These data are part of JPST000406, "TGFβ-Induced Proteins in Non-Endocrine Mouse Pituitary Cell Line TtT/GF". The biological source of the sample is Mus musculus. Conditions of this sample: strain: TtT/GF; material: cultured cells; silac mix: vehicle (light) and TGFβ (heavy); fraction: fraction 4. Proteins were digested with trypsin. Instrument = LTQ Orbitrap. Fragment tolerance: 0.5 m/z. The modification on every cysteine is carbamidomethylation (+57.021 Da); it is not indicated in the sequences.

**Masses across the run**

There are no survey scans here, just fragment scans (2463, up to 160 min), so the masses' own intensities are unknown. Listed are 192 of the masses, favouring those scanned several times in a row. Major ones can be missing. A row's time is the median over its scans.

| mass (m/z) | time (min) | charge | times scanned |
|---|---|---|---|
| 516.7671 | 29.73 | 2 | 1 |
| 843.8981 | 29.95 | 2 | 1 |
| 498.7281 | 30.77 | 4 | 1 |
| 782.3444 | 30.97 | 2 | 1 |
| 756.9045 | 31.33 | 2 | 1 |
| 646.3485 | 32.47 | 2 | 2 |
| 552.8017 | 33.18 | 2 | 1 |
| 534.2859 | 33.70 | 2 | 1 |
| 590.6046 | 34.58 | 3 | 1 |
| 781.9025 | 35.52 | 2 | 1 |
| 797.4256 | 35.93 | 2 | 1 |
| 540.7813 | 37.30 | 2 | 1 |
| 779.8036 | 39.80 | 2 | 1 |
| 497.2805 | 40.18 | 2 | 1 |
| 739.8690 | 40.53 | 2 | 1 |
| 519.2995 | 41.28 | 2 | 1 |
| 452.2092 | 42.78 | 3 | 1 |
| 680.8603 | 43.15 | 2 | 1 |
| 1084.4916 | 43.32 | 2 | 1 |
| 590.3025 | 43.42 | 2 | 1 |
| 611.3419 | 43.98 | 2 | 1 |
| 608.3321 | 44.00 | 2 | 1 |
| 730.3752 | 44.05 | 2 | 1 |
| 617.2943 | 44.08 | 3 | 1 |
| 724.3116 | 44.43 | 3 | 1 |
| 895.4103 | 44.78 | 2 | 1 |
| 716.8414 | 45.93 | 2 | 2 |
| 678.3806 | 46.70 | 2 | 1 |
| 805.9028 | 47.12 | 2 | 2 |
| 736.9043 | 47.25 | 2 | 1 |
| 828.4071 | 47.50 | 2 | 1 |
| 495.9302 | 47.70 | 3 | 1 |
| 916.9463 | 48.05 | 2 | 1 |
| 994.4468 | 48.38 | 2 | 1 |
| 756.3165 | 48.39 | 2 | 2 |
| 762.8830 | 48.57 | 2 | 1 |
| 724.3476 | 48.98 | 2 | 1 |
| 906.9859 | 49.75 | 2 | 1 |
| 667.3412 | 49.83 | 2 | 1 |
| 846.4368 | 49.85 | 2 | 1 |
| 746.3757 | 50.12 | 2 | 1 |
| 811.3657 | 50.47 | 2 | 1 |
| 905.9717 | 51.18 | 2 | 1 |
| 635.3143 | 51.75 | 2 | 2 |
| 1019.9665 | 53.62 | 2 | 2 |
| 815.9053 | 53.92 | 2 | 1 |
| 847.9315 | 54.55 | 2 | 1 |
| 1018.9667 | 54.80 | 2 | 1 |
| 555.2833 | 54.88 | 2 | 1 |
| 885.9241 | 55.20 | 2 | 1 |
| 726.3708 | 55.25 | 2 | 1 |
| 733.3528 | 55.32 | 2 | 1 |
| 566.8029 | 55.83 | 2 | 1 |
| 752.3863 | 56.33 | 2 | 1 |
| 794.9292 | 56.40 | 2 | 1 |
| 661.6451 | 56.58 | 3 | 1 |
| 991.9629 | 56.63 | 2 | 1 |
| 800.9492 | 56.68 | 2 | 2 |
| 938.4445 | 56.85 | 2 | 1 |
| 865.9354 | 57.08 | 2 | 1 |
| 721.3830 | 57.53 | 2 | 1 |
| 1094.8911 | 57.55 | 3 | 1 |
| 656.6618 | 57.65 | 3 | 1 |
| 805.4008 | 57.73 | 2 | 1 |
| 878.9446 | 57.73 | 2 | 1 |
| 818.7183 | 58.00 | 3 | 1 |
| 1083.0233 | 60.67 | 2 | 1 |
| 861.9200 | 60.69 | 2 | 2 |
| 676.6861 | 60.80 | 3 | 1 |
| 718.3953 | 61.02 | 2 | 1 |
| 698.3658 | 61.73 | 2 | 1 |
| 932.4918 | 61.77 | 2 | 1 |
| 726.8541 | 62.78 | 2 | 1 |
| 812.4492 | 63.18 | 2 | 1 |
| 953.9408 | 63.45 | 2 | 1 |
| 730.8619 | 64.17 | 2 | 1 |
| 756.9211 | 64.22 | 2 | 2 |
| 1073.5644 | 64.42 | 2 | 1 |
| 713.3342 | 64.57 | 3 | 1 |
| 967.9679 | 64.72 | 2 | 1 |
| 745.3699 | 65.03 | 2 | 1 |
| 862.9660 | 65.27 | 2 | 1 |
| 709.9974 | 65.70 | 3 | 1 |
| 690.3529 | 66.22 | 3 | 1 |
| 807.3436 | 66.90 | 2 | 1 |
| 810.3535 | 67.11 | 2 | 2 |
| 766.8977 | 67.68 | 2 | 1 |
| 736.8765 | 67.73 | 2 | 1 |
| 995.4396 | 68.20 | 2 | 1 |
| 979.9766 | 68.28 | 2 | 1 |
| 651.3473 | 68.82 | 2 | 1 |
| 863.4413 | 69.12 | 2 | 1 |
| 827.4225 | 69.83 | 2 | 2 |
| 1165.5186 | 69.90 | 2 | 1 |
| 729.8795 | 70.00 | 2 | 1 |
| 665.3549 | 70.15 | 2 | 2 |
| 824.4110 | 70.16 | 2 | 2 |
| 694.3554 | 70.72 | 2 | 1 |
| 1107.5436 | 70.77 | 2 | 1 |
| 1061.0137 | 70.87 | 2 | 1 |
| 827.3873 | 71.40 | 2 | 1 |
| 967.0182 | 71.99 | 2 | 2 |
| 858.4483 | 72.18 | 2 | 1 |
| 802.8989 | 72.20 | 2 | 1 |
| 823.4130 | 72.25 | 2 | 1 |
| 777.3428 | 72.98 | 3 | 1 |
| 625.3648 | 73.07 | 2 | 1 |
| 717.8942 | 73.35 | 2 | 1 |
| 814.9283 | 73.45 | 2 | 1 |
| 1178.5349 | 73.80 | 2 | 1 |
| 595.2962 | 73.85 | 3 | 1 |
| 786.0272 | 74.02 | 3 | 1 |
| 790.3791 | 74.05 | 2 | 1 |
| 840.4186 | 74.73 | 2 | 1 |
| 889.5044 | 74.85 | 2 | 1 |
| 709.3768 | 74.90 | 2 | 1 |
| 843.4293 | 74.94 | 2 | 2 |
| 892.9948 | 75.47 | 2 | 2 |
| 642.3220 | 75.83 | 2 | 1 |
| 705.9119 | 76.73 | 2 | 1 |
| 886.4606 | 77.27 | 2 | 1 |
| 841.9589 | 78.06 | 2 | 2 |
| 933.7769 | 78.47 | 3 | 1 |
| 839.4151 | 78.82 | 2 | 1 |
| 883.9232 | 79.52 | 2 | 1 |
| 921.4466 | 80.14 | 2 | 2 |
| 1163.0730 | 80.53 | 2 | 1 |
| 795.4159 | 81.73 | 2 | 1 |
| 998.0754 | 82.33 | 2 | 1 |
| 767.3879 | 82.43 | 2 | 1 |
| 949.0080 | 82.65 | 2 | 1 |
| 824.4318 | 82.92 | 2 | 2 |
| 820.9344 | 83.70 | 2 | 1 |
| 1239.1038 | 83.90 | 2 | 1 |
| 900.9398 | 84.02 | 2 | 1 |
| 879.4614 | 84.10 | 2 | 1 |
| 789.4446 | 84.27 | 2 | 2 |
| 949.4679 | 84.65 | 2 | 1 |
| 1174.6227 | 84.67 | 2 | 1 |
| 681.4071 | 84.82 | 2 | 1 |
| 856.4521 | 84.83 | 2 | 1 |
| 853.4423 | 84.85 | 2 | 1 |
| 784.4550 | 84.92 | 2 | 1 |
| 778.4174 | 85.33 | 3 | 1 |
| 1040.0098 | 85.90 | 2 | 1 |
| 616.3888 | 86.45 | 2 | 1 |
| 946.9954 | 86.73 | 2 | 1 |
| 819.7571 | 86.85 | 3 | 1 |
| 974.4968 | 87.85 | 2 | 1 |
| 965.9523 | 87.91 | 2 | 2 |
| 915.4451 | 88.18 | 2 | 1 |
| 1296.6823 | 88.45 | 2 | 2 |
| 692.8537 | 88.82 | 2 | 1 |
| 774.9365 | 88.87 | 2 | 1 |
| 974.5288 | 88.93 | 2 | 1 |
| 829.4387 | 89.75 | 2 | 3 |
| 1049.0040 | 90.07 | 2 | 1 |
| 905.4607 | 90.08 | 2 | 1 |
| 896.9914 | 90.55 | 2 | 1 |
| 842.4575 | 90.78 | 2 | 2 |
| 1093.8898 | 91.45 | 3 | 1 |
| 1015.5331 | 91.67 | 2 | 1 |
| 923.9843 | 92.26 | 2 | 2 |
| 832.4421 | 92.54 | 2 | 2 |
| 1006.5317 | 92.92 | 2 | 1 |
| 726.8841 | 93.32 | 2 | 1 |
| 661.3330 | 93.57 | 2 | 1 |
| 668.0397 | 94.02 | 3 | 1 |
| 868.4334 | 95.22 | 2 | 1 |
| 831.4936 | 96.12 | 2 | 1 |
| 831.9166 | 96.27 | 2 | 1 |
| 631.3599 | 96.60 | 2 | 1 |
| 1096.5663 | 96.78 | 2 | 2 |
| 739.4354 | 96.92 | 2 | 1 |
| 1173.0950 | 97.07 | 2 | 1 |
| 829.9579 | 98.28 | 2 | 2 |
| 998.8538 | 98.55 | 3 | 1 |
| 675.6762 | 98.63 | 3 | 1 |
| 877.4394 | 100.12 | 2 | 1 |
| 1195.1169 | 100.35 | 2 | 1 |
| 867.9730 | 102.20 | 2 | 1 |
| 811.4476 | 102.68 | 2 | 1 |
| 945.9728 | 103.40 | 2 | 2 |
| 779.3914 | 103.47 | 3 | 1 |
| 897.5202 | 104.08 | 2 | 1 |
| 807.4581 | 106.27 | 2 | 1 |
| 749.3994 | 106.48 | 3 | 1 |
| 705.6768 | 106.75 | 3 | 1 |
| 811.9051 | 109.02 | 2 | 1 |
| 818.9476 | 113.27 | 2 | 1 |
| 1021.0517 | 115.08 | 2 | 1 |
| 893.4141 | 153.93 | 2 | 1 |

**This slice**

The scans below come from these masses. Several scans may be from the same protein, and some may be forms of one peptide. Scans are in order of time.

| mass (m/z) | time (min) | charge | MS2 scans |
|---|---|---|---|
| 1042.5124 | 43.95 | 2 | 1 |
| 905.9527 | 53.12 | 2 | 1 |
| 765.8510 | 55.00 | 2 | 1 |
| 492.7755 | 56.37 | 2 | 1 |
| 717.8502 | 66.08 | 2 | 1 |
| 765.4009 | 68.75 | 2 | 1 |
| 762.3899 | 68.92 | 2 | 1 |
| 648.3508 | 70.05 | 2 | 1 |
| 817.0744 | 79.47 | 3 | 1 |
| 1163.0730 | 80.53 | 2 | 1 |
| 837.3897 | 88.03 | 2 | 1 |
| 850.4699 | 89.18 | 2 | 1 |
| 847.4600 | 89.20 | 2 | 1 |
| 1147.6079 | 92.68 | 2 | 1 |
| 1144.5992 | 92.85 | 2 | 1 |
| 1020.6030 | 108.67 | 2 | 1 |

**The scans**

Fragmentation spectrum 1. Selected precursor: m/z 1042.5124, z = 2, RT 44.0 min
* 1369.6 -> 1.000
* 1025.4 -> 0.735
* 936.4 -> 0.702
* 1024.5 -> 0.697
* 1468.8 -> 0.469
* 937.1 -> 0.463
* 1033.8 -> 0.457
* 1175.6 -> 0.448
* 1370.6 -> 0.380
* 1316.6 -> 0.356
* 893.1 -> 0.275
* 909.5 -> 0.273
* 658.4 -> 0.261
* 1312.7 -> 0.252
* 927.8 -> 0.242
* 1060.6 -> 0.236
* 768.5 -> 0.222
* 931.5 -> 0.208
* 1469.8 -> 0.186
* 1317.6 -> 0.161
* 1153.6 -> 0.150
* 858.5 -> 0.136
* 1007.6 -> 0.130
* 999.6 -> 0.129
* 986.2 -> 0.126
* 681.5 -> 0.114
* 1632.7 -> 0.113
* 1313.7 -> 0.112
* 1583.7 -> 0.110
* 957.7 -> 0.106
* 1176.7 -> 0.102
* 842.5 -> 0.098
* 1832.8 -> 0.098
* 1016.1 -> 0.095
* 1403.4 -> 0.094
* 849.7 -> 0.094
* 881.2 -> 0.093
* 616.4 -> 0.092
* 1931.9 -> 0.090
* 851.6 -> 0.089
Candidates: {"IVSSNDVGHDEYSTQSLVK(+6.02)": "confident, 99%"}
Protein: Spectrin beta chain, non-erythrocytic 1 (Sptbn1, Q62261)
Fragment annotation: 616.4: b(6); 681.5: y(6); 768.5: y(7); 849.7: y(15)(2+); 893.1: y(16)(2+); 909.5: b(9); 931.5: y(8); 936.4: y(17)(2+); 986.2: y(18)(2+); 1024.5: b(10); 1033.8: precursor-H2O(2+); 1060.6: y(9); 1153.6: b(11); 1175.6: y(10); 1176.7: y(10)+i; 1312.7: y(11); 1313.7: y(11)+i; 1316.6: b(12); 1317.6: b(12)+i; 1369.6: y(12); 1370.6: y(12)+i; 1468.8: y(13); 1469.8: y(13)+i; 1583.7: y(14); 1632.7: b(15); 1832.8: b(17); 1931.9: b(18)

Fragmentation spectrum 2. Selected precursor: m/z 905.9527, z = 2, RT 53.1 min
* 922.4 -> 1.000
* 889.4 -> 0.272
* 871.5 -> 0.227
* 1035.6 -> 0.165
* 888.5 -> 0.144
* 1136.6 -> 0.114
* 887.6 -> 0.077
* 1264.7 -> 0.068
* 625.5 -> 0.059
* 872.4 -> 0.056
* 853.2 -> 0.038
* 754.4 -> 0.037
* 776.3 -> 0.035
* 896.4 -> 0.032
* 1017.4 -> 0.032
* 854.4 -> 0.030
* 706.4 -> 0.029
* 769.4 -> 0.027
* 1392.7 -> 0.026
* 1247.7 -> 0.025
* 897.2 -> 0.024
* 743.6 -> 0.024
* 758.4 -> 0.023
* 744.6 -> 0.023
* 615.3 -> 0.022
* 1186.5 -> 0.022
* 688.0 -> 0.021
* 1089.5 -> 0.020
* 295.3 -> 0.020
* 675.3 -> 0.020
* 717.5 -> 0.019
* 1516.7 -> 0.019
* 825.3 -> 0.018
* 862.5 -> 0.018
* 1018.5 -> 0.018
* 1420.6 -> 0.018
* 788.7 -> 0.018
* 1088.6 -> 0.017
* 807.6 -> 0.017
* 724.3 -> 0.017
Candidates: {"FSALQQTLPAENTDNR(+6.02)": "confident, 99%"}
Protein: Eukaryotic translation initiation factor 4 gamma 1 (Eif4g1, Q6NZJ6)
Fragment annotation: 295.3: y(2); 625.5: y(5); 675.3: b(6); 688.0: y(12)-H2O(2+); 754.4: y(6); 758.4: b(7)-H2O; 776.3: b(7); 871.5: b(8)-H2O; 889.4: b(8); 922.4: y(8); 1017.4: y(9)-H2O; 1035.6: y(9); 1136.6: y(10); 1186.5: b(11); 1247.7: y(11)-NH3; 1264.7: y(11); 1392.7: y(12); 1516.7: b(14)

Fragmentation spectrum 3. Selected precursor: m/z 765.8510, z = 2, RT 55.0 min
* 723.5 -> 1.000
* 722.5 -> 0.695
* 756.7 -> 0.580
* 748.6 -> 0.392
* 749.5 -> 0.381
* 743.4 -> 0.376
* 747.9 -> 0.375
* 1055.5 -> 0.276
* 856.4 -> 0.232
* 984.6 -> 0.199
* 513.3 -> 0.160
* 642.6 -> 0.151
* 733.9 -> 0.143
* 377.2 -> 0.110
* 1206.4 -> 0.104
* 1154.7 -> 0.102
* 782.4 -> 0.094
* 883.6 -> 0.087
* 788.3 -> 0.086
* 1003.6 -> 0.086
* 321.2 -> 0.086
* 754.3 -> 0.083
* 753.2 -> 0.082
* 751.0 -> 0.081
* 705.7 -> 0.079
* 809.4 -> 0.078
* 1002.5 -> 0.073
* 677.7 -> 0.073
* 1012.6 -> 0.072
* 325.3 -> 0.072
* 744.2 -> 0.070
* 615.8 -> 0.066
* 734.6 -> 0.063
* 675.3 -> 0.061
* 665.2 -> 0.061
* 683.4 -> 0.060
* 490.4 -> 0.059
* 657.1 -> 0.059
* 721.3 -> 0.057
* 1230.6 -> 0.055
Candidates: {"CSEVAQLTEGMSGR(+6.02)": "confident, 99%"}
Protein: ATPase family AAA domain-containing protein 3A (Atad3a, Q925I1)
Fragment annotation: 325.3: y(3); 377.2: b(3); 513.3: y(5); 642.6: y(12)(2+); 675.3: b(6); 743.4: y(7); 744.2: y(7)+i; 756.7: precursor-H2O(2+); 788.3: b(7); 856.4: y(8); 984.6: y(9); 1055.5: y(10); 1154.7: y(11); 1206.4: b(11)

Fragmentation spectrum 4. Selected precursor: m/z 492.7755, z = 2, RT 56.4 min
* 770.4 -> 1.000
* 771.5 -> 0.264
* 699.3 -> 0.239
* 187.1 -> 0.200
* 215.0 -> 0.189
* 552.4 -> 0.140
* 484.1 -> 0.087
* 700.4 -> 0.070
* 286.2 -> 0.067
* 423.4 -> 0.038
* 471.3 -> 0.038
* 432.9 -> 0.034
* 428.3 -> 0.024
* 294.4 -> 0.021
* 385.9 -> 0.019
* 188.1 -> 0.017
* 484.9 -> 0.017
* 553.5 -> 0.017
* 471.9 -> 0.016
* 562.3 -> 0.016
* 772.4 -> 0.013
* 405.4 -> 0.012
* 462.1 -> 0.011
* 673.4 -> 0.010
Candidates: {"TLAFEELR(+6.02)": "confident, 99%"}
Protein: Eukaryotic translation initiation factor 4 gamma 1 (Eif4g1, Q6NZJ6)
Fragment annotation: 187.1: a(2); 215.0: b(2); 286.2: b(3); 294.4: y(2); 423.4: y(3); 552.4: y(4); 553.5: y(4)+i; 562.3: b(5); 699.3: y(5); 700.4: y(5)+i; 770.4: y(6); 771.5: y(6)+i

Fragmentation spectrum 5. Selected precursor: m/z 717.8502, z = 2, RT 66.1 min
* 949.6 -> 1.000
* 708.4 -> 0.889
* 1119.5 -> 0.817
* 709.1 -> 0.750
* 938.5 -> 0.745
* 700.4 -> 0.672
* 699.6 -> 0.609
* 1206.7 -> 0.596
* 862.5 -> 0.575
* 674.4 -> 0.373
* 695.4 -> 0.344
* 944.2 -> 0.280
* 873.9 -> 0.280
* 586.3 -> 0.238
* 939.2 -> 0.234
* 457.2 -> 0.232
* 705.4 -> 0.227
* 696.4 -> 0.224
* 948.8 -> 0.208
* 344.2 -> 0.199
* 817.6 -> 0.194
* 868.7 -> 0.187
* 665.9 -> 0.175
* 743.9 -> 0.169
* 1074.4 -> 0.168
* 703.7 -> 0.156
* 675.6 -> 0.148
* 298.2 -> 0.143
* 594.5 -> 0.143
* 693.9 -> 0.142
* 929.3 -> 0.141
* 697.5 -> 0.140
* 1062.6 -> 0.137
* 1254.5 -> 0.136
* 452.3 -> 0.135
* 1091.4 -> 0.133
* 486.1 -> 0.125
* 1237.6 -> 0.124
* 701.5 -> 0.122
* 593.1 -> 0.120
Candidates: {"NNSGLSFEELYR(+6.02)": "confident, 99%"}
Protein: Cullin-3 (Cul3, Q9JLV5)
Fragment annotation: 298.2: b(3)-H2O; 344.2: y(2); 457.2: y(3); 486.1: b(5); 586.3: y(4); 708.4: precursor-H2O(2+); 862.5: y(6); 949.6: y(7); 1062.6: y(8); 1074.4: b(10)-NH3; 1091.4: b(10); 1119.5: y(9); 1206.7: y(10); 1237.6: b(11)-NH3; 1254.5: b(11)

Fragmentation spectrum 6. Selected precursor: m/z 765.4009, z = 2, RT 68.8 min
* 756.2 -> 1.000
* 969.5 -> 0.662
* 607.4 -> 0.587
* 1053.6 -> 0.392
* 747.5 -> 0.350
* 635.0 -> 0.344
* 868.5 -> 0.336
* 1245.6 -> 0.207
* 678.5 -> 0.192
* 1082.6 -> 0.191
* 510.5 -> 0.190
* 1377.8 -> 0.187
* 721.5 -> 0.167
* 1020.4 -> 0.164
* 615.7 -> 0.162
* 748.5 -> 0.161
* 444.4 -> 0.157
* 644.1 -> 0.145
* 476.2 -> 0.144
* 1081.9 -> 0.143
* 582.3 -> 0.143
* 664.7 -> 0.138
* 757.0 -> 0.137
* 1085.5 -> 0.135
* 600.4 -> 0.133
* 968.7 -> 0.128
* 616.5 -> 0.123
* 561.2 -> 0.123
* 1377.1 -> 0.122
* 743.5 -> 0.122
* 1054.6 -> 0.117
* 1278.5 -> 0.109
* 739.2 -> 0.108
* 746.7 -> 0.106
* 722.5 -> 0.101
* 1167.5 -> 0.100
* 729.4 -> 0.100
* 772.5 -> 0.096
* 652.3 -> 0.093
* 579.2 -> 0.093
Candidates: {"VGQYLTCVVEEVK(+6.02)": "confident, 99%"}
Protein: Protein RRP5 homolog (Pdcd11, Q6NS46)
Fragment annotation: 510.5: y(4); 561.2: b(5); 756.2: precursor-H2O(2+); 868.5: y(7); 969.5: y(8); 1020.4: b(9); 1082.6: y(9); 1245.6: y(10); 1278.5: b(11); 1377.8: b(12)

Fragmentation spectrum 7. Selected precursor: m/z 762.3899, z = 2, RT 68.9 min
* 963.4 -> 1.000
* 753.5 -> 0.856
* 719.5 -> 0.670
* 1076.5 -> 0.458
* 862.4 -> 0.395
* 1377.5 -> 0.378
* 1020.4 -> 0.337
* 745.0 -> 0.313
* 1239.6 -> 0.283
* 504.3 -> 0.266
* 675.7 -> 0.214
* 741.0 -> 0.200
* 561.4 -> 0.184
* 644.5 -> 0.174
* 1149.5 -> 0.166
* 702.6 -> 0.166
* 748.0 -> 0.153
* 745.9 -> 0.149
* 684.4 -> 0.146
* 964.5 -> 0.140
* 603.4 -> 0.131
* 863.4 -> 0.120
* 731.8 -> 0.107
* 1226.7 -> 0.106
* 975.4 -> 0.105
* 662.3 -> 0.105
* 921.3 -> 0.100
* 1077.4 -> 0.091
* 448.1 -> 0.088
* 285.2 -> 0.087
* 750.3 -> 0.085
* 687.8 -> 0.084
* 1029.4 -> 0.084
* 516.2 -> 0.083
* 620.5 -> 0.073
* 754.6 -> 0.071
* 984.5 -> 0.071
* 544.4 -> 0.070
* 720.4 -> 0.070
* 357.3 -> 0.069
Relative to scan 6, the neutral mass is about 6.02 Da lighter. Shared peaks include that scan's b(5), b(9) and b(12). Shifted by that mass: scan 6's y(4) to 504.3, y(7) to 862.4, y(8) to 963.4, y(9) to 1076.5, y(10) to 1239.6.
Candidates: {"VGQYLTCVVEEVK": "confident, 99%"}
Protein: Protein RRP5 homolog (Pdcd11, Q6NS46)
Fragment annotation: 285.2: b(3); 357.3: y(3)-H2O; 448.1: b(4); 504.3: y(4); 544.4: b(5)-NH3; 561.4: b(5); 603.4: y(5); 620.5: y(10)(2+); 644.5: b(6)-H2O; 662.3: b(6); 684.4: y(11)(2+) or y(6)-H2O; 702.6: y(6); 753.5: precursor-H2O(2+); 862.4: y(7); 863.4: y(7)+i; 921.3: b(8); 963.4: y(8); 964.5: y(8)+i; 1020.4: b(9); 1076.5: y(9); 1077.4: y(9)+i; 1149.5: b(10); 1239.6: y(10); 1377.5: b(12)

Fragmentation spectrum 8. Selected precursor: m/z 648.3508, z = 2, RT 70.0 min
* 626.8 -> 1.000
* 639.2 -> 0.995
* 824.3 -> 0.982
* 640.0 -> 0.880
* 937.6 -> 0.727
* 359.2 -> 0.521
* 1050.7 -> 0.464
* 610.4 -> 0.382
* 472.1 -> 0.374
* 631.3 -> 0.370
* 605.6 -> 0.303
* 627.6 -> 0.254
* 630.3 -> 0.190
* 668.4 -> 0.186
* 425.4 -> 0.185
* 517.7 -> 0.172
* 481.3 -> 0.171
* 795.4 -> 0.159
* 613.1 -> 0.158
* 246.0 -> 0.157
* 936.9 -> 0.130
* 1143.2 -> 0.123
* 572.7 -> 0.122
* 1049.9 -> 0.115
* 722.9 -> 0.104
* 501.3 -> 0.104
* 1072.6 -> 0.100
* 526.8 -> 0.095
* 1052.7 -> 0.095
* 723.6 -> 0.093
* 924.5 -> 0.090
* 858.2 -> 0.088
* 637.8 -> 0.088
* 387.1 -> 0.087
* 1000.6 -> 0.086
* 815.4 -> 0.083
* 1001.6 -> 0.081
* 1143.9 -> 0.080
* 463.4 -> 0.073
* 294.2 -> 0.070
Candidates: {"NMLLTLEQEAK(+6.02)": "confident, 99%"}
Protein: Large ribosomal subunit protein uL29m (Mrpl47, Q8K2Y7)
Fragment annotation: 246.0: b(2); 359.2: b(3); 463.4: y(4)-H2O; 472.1: b(4); 481.3: y(4); 610.4: y(5); 639.2: precursor-H2O(2+); 668.4: b(6)-H2O; 815.4: b(7); 824.3: y(7); 937.6: y(8); 1050.7: y(9); 1072.6: b(9)

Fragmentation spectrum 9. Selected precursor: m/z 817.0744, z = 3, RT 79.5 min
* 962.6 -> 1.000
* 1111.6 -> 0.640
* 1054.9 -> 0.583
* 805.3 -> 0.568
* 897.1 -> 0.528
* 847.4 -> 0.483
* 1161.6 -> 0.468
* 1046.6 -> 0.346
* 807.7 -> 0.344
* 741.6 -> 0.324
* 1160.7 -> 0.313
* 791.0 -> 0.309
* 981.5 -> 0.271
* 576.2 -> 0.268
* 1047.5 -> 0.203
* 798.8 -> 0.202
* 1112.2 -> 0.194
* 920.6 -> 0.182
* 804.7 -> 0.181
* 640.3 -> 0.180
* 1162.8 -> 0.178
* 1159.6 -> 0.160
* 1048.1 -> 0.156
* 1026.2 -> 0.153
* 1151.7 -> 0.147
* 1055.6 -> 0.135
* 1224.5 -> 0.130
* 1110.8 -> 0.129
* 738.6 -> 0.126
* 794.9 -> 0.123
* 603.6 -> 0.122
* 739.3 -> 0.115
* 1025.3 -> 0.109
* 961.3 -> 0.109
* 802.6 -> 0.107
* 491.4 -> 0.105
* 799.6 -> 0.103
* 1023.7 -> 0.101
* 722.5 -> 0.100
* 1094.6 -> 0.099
Candidates: {"QVLGQMVIDEELLGDGHSYSPR(+6.02)": "confident, 99%"}
Protein: Proteasome subunit beta type-4 (Psmb4, P99026)
Fragment annotation: 491.4: y(9)(2+); 640.3: b(6)-NH3; 741.6: y(20)(3+); 791.0: y(14)(2+); 847.4: y(15)(2+); 897.1: y(16)(2+); 962.6: y(17)(2+); 981.5: y(9); 1054.9: y(19)(2+); 1094.6: y(10); 1111.6: y(20)(2+); 1161.6: y(21)(2+)

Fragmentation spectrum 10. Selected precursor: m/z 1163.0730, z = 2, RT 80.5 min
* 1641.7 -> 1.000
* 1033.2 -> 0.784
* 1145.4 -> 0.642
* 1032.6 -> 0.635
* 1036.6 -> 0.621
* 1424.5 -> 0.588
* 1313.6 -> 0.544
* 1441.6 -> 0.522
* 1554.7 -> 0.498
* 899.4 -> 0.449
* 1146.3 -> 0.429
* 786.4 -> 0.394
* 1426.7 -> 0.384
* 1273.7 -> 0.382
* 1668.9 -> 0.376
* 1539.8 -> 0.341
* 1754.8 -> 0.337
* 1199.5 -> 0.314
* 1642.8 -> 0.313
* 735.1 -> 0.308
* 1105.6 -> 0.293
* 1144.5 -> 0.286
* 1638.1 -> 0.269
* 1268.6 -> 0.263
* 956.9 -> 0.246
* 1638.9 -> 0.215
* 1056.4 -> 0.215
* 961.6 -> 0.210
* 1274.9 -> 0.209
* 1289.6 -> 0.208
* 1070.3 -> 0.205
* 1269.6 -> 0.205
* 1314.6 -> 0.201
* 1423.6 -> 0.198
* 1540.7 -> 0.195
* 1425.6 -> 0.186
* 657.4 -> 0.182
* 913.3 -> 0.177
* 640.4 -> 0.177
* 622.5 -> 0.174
Candidates: {"DALLSALSIQNYHLECNETK(+6.02)": "confident, 99%"}
Protein: Spectrin beta chain, non-erythrocytic 1 (Sptbn1, Q62261)
Fragment annotation: 657.4: y(5) or y(10)(2+); 786.4: y(6); 899.4: y(7); 913.3: y(15)(2+); 956.9: y(16)(2+); 1036.6: y(8) or b(18)(2+); 1070.3: y(18)(2+); 1105.6: y(19)(2+); 1199.5: y(9); 1289.6: b(12); 1313.6: y(10); 1314.6: y(10)+i; 1423.6: y(11)-H2O; 1426.7: b(13); 1441.6: y(11); 1539.8: b(14); 1540.7: b(14)+i; 1554.7: y(12); 1641.7: y(13); 1642.8: y(13)+i; 1668.9: b(15); 1754.8: y(14)

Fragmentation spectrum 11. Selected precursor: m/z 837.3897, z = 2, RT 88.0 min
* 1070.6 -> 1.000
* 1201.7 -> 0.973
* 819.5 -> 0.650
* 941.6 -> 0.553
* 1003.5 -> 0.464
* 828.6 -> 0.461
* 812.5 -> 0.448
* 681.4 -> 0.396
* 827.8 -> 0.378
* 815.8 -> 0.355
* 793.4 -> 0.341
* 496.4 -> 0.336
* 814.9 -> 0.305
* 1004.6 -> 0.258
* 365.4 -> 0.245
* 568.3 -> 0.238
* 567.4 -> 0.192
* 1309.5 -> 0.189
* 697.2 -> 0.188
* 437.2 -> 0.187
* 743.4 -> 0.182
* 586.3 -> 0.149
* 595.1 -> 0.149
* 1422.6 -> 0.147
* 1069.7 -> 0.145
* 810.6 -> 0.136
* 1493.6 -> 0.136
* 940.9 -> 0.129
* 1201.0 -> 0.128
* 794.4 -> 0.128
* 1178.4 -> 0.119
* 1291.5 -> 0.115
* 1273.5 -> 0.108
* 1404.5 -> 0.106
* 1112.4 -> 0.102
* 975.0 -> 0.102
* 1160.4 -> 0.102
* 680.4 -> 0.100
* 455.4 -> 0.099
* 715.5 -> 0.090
Candidates: {"STGGGLMEEMNAMLAR(+6.02)": "confident, 99%"}
Protein: Vasodilator-stimulated phosphoprotein (Vasp, P70460)
Fragment annotation: 365.4: y(3); 455.4: b(6)-H2O; 496.4: y(4); 567.4: y(5); 586.3: b(7)-H2O; 681.4: y(6); 743.4: y(14)(2+); 812.5: y(7); 828.6: precursor-H2O(2+); 941.6: y(8); 1070.6: y(9); 1178.4: b(12); 1201.7: y(10); 1291.5: b(13)-H2O; 1309.5: b(13); 1422.6: b(14); 1493.6: b(15)

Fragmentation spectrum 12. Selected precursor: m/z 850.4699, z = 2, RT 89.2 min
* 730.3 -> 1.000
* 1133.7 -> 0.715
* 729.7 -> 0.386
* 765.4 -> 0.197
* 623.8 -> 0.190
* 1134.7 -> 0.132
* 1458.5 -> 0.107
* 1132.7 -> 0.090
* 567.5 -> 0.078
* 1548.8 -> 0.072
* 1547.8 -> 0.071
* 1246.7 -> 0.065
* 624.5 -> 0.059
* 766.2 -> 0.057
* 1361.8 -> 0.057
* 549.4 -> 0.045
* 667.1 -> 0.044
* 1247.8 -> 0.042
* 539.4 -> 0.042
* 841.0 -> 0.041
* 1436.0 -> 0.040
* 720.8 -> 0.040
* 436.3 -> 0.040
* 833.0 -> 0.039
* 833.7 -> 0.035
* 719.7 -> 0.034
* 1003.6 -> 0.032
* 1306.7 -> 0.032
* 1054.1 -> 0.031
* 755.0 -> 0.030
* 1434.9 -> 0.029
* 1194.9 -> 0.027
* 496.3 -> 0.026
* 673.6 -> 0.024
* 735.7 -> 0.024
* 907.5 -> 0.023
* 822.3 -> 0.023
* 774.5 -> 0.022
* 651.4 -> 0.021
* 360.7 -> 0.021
Candidates: {"GLAPDLPEDLYHLIK(+6.02)": "confident, 99%"}
Protein: Small ribosomal subunit protein uS15 (Rps13, P62301)
Fragment annotation: 436.3: b(5)-H2O; 539.4: a(6); 549.4: b(6)-H2O; 623.8: y(10)(2+); 730.3: y(12)(2+); 765.4: y(13)(2+) or a(8); 907.5: y(7); 1003.6: b(10)-H2O; 1133.7: y(9); 1134.7: y(9)+i; 1246.7: y(10); 1247.8: y(10)+i; 1361.8: y(11); 1434.9: b(13); 1458.5: y(12); 1547.8: b(14); 1548.8: b(14)+i

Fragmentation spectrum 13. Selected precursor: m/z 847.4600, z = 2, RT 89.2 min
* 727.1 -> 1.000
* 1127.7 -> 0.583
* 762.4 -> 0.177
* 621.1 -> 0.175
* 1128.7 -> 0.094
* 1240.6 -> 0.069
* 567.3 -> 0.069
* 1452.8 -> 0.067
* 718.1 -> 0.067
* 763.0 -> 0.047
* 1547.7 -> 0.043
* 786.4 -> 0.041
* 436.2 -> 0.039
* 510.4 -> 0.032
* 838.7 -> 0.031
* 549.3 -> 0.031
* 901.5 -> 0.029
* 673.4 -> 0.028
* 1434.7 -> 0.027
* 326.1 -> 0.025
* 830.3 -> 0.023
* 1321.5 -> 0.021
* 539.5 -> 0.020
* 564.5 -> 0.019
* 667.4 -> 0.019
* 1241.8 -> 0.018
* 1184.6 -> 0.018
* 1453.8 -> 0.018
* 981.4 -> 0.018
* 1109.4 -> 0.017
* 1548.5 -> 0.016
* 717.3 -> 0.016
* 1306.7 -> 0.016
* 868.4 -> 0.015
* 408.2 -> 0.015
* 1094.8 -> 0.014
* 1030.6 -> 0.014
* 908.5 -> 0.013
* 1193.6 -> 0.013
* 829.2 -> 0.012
Compared with scan 12, this peptide measures about 6.02 Da lighter. The peaks in common include scan 12's b(14). Moved by the same mass, divided by the ion's charge: that scan's y(7) to 901.5, y(9) to 1127.7, y(10) to 1240.6, y(10)(2+) to 621.1, y(12) to 1452.8.
Candidates: {"GLAPDLPEDLYHLIK": "confident, 99%"}
Protein: Small ribosomal subunit protein uS15 (Rps13, P62301)
Fragment annotation: 436.2: b(5)-H2O; 510.4: y(4); 539.5: a(6); 549.3: b(6)-H2O; 567.3: b(6); 621.1: y(10)(2+); 673.4: y(5); 727.1: y(12)(2+); 762.4: y(13)(2+); 786.4: y(6); 838.7: precursor-H2O(2+); 901.5: y(7); 1127.7: y(9); 1128.7: y(9)+i; 1184.6: b(11); 1240.6: y(10); 1241.8: y(10)+i; 1321.5: b(12); 1452.8: y(12); 1453.8: y(12)+i; 1547.7: b(14)

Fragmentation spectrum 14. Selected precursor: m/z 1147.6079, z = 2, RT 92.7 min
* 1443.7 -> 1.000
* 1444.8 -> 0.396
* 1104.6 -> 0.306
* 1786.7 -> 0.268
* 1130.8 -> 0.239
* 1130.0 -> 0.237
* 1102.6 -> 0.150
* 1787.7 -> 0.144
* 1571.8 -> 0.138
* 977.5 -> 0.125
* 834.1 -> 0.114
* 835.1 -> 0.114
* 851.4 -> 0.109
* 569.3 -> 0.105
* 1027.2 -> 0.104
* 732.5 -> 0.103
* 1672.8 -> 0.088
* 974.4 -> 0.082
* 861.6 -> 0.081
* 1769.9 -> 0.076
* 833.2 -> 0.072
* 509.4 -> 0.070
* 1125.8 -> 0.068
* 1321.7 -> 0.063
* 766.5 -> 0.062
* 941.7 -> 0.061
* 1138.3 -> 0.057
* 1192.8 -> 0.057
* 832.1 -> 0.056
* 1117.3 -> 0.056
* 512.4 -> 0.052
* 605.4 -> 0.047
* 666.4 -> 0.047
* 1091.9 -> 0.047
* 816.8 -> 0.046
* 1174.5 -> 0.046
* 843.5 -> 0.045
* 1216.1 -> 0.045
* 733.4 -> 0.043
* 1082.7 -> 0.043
Candidates: {"IPALLNTQPMLQLEYTATDR(+6.02)": "confident, 99%"}
Protein: Fatty acid synthase (Fasn, P19096)
Fragment annotation: 569.3: y(5); 605.4: b(6)-NH3; 732.5: y(6); 733.4: y(6)+i; 843.5: y(7)-H2O; 851.4: b(8); 861.6: y(7); 941.7: y(16)-H2O(2+); 974.4: y(8); 1102.6: y(9); 1174.5: b(11)-H2O; 1192.8: b(11); 1443.7: y(12); 1444.8: y(12)+i; 1571.8: y(13); 1672.8: y(14); 1769.9: y(15)-NH3; 1786.7: y(15); 1787.7: y(15)+i

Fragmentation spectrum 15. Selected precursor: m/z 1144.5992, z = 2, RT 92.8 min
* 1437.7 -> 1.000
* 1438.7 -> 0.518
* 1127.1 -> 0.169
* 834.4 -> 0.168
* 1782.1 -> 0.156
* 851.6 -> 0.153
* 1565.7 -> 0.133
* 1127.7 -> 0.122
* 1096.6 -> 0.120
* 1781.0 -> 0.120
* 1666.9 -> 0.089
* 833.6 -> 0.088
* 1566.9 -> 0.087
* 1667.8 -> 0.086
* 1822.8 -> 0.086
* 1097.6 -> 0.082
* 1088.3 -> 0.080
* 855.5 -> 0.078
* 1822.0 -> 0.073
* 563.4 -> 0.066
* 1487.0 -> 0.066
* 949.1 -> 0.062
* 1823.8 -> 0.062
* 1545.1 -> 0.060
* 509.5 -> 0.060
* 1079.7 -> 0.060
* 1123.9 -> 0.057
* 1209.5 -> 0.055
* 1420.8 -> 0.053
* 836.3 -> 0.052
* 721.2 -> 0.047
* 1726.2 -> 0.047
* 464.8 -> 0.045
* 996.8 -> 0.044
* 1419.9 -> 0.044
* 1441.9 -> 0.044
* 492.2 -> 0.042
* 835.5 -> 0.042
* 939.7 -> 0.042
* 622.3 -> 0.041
Compared with scan 14, this peptide measures about 6.02 Da lighter. Shared peaks include scan 14's b(8). Moved by the same mass: that scan's y(5) to 563.4, y(7) to 855.5, y(9) to 1096.6, y(12) to 1437.7, y(13) to 1565.7.
Candidates: {"IPALLNTQPMLQLEYTATDR": "probable, 90%"}
Protein: Fatty acid synthase (Fasn, P19096)
Fragment annotation: 563.4: y(5); 622.3: b(6); 833.6: b(8)-H2O; 851.6: b(8); 855.5: y(7); 1088.3: y(19)(2+); 1096.6: y(9); 1097.6: y(9)+i; 1209.5: y(10); 1419.9: y(12)-H2O; 1420.8: y(12)-NH3; 1437.7: y(12); 1438.7: y(12)+i; 1545.1: b(14)-H2O; 1565.7: y(13); 1566.9: y(13)+i; 1666.9: y(14); 1667.8: y(14)+i; 1726.2: b(15); 1781.0: y(15); 1782.1: y(15)+i

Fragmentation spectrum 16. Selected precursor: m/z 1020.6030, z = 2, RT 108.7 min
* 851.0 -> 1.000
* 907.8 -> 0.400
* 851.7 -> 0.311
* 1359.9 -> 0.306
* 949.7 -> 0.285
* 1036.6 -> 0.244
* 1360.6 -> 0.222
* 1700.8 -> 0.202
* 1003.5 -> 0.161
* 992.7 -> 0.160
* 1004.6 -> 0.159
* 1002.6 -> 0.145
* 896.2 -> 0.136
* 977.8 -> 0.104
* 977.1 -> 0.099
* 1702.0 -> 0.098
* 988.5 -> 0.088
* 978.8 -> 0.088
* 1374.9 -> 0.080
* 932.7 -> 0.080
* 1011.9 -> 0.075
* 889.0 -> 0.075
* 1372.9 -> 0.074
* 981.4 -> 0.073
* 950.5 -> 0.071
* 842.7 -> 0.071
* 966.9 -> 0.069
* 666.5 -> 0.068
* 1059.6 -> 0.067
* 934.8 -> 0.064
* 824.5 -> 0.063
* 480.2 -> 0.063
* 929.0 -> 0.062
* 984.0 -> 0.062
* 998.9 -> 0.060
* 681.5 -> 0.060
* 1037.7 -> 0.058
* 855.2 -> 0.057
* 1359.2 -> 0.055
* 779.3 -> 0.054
Candidates: {"LLLPEDPLISGLLNSQALK(+6.02)": "probable, 90%"}
Protein: Fatty acid synthase (Fasn, P19096)
Fragment annotation: 666.5: y(6); 681.5: b(6); 779.3: y(7); 851.0: y(16)(2+); 907.8: y(17)(2+); 949.7: y(9); 950.5: y(9)+i; 1036.6: y(10); 1037.7: y(10)+i; 1359.9: y(13); 1374.9: b(13); 1700.8: y(16)

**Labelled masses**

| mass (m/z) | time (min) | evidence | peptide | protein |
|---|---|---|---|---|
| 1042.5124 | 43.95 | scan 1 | IVSSNDVGHDEYSTQSLVK(+6.02) | Sptbn1 |
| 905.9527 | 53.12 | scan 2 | FSALQQTLPAENTDNR(+6.02) | Eif4g1 |
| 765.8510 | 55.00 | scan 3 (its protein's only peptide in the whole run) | CSEVAQLTEGMSGR(+6.02) | Atad3a (rests on one peptide) |
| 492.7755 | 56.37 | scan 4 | TLAFEELR(+6.02) | Eif4g1 |
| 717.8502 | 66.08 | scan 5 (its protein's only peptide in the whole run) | NNSGLSFEELYR(+6.02) | Cul3 (rests on one peptide) |
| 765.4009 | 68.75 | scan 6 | VGQYLTCVVEEVK(+6.02) | Pdcd11 |
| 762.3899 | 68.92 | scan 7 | VGQYLTCVVEEVK | Pdcd11 |
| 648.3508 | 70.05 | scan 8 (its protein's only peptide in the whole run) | NMLLTLEQEAK(+6.02) | Mrpl47 (rests on one peptide) |
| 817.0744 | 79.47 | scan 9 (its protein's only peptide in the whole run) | QVLGQMVIDEELLGDGHSYSPR(+6.02) | Psmb4 (rests on one peptide) |
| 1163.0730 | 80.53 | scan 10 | DALLSALSIQNYHLECNETK(+6.02) | Sptbn1 |
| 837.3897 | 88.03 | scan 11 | STGGGLMEEMNAMLAR(+6.02) | Vasp |
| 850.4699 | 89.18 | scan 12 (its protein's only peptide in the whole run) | GLAPDLPEDLYHLIK(+6.02) | Rps13 (rests on one peptide) |
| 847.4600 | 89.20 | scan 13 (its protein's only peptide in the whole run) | GLAPDLPEDLYHLIK | Rps13 (rests on one peptide) |
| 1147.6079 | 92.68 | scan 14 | IPALLNTQPMLQLEYTATDR(+6.02) | Fasn |
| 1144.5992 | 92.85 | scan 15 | IPALLNTQPMLQLEYTATDR | Fasn |
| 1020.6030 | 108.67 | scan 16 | LLLPEDPLISGLLNSQALK(+6.02) | Fasn |

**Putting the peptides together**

- Scans 1 and 10: 2 peptides of Spectrin beta chain, non-erythrocytic 1 (Sptbn1, Q62261). These scans cover residues 766-784 and 949-968 of its 2363 residues.
- Scans 2 and 4: 2 peptides of Eukaryotic translation initiation factor 4 gamma 1 (Eif4g1, Q6NZJ6). These scans cover residues 1125-1140 and 1437-1444 of its 1600 residues.
- Scans 14, 15 and 16: 2 peptides of Fatty acid synthase (Fasn, P19096). These scans cover residues 1202-1220 and 1251-1270 of its 2504 residues.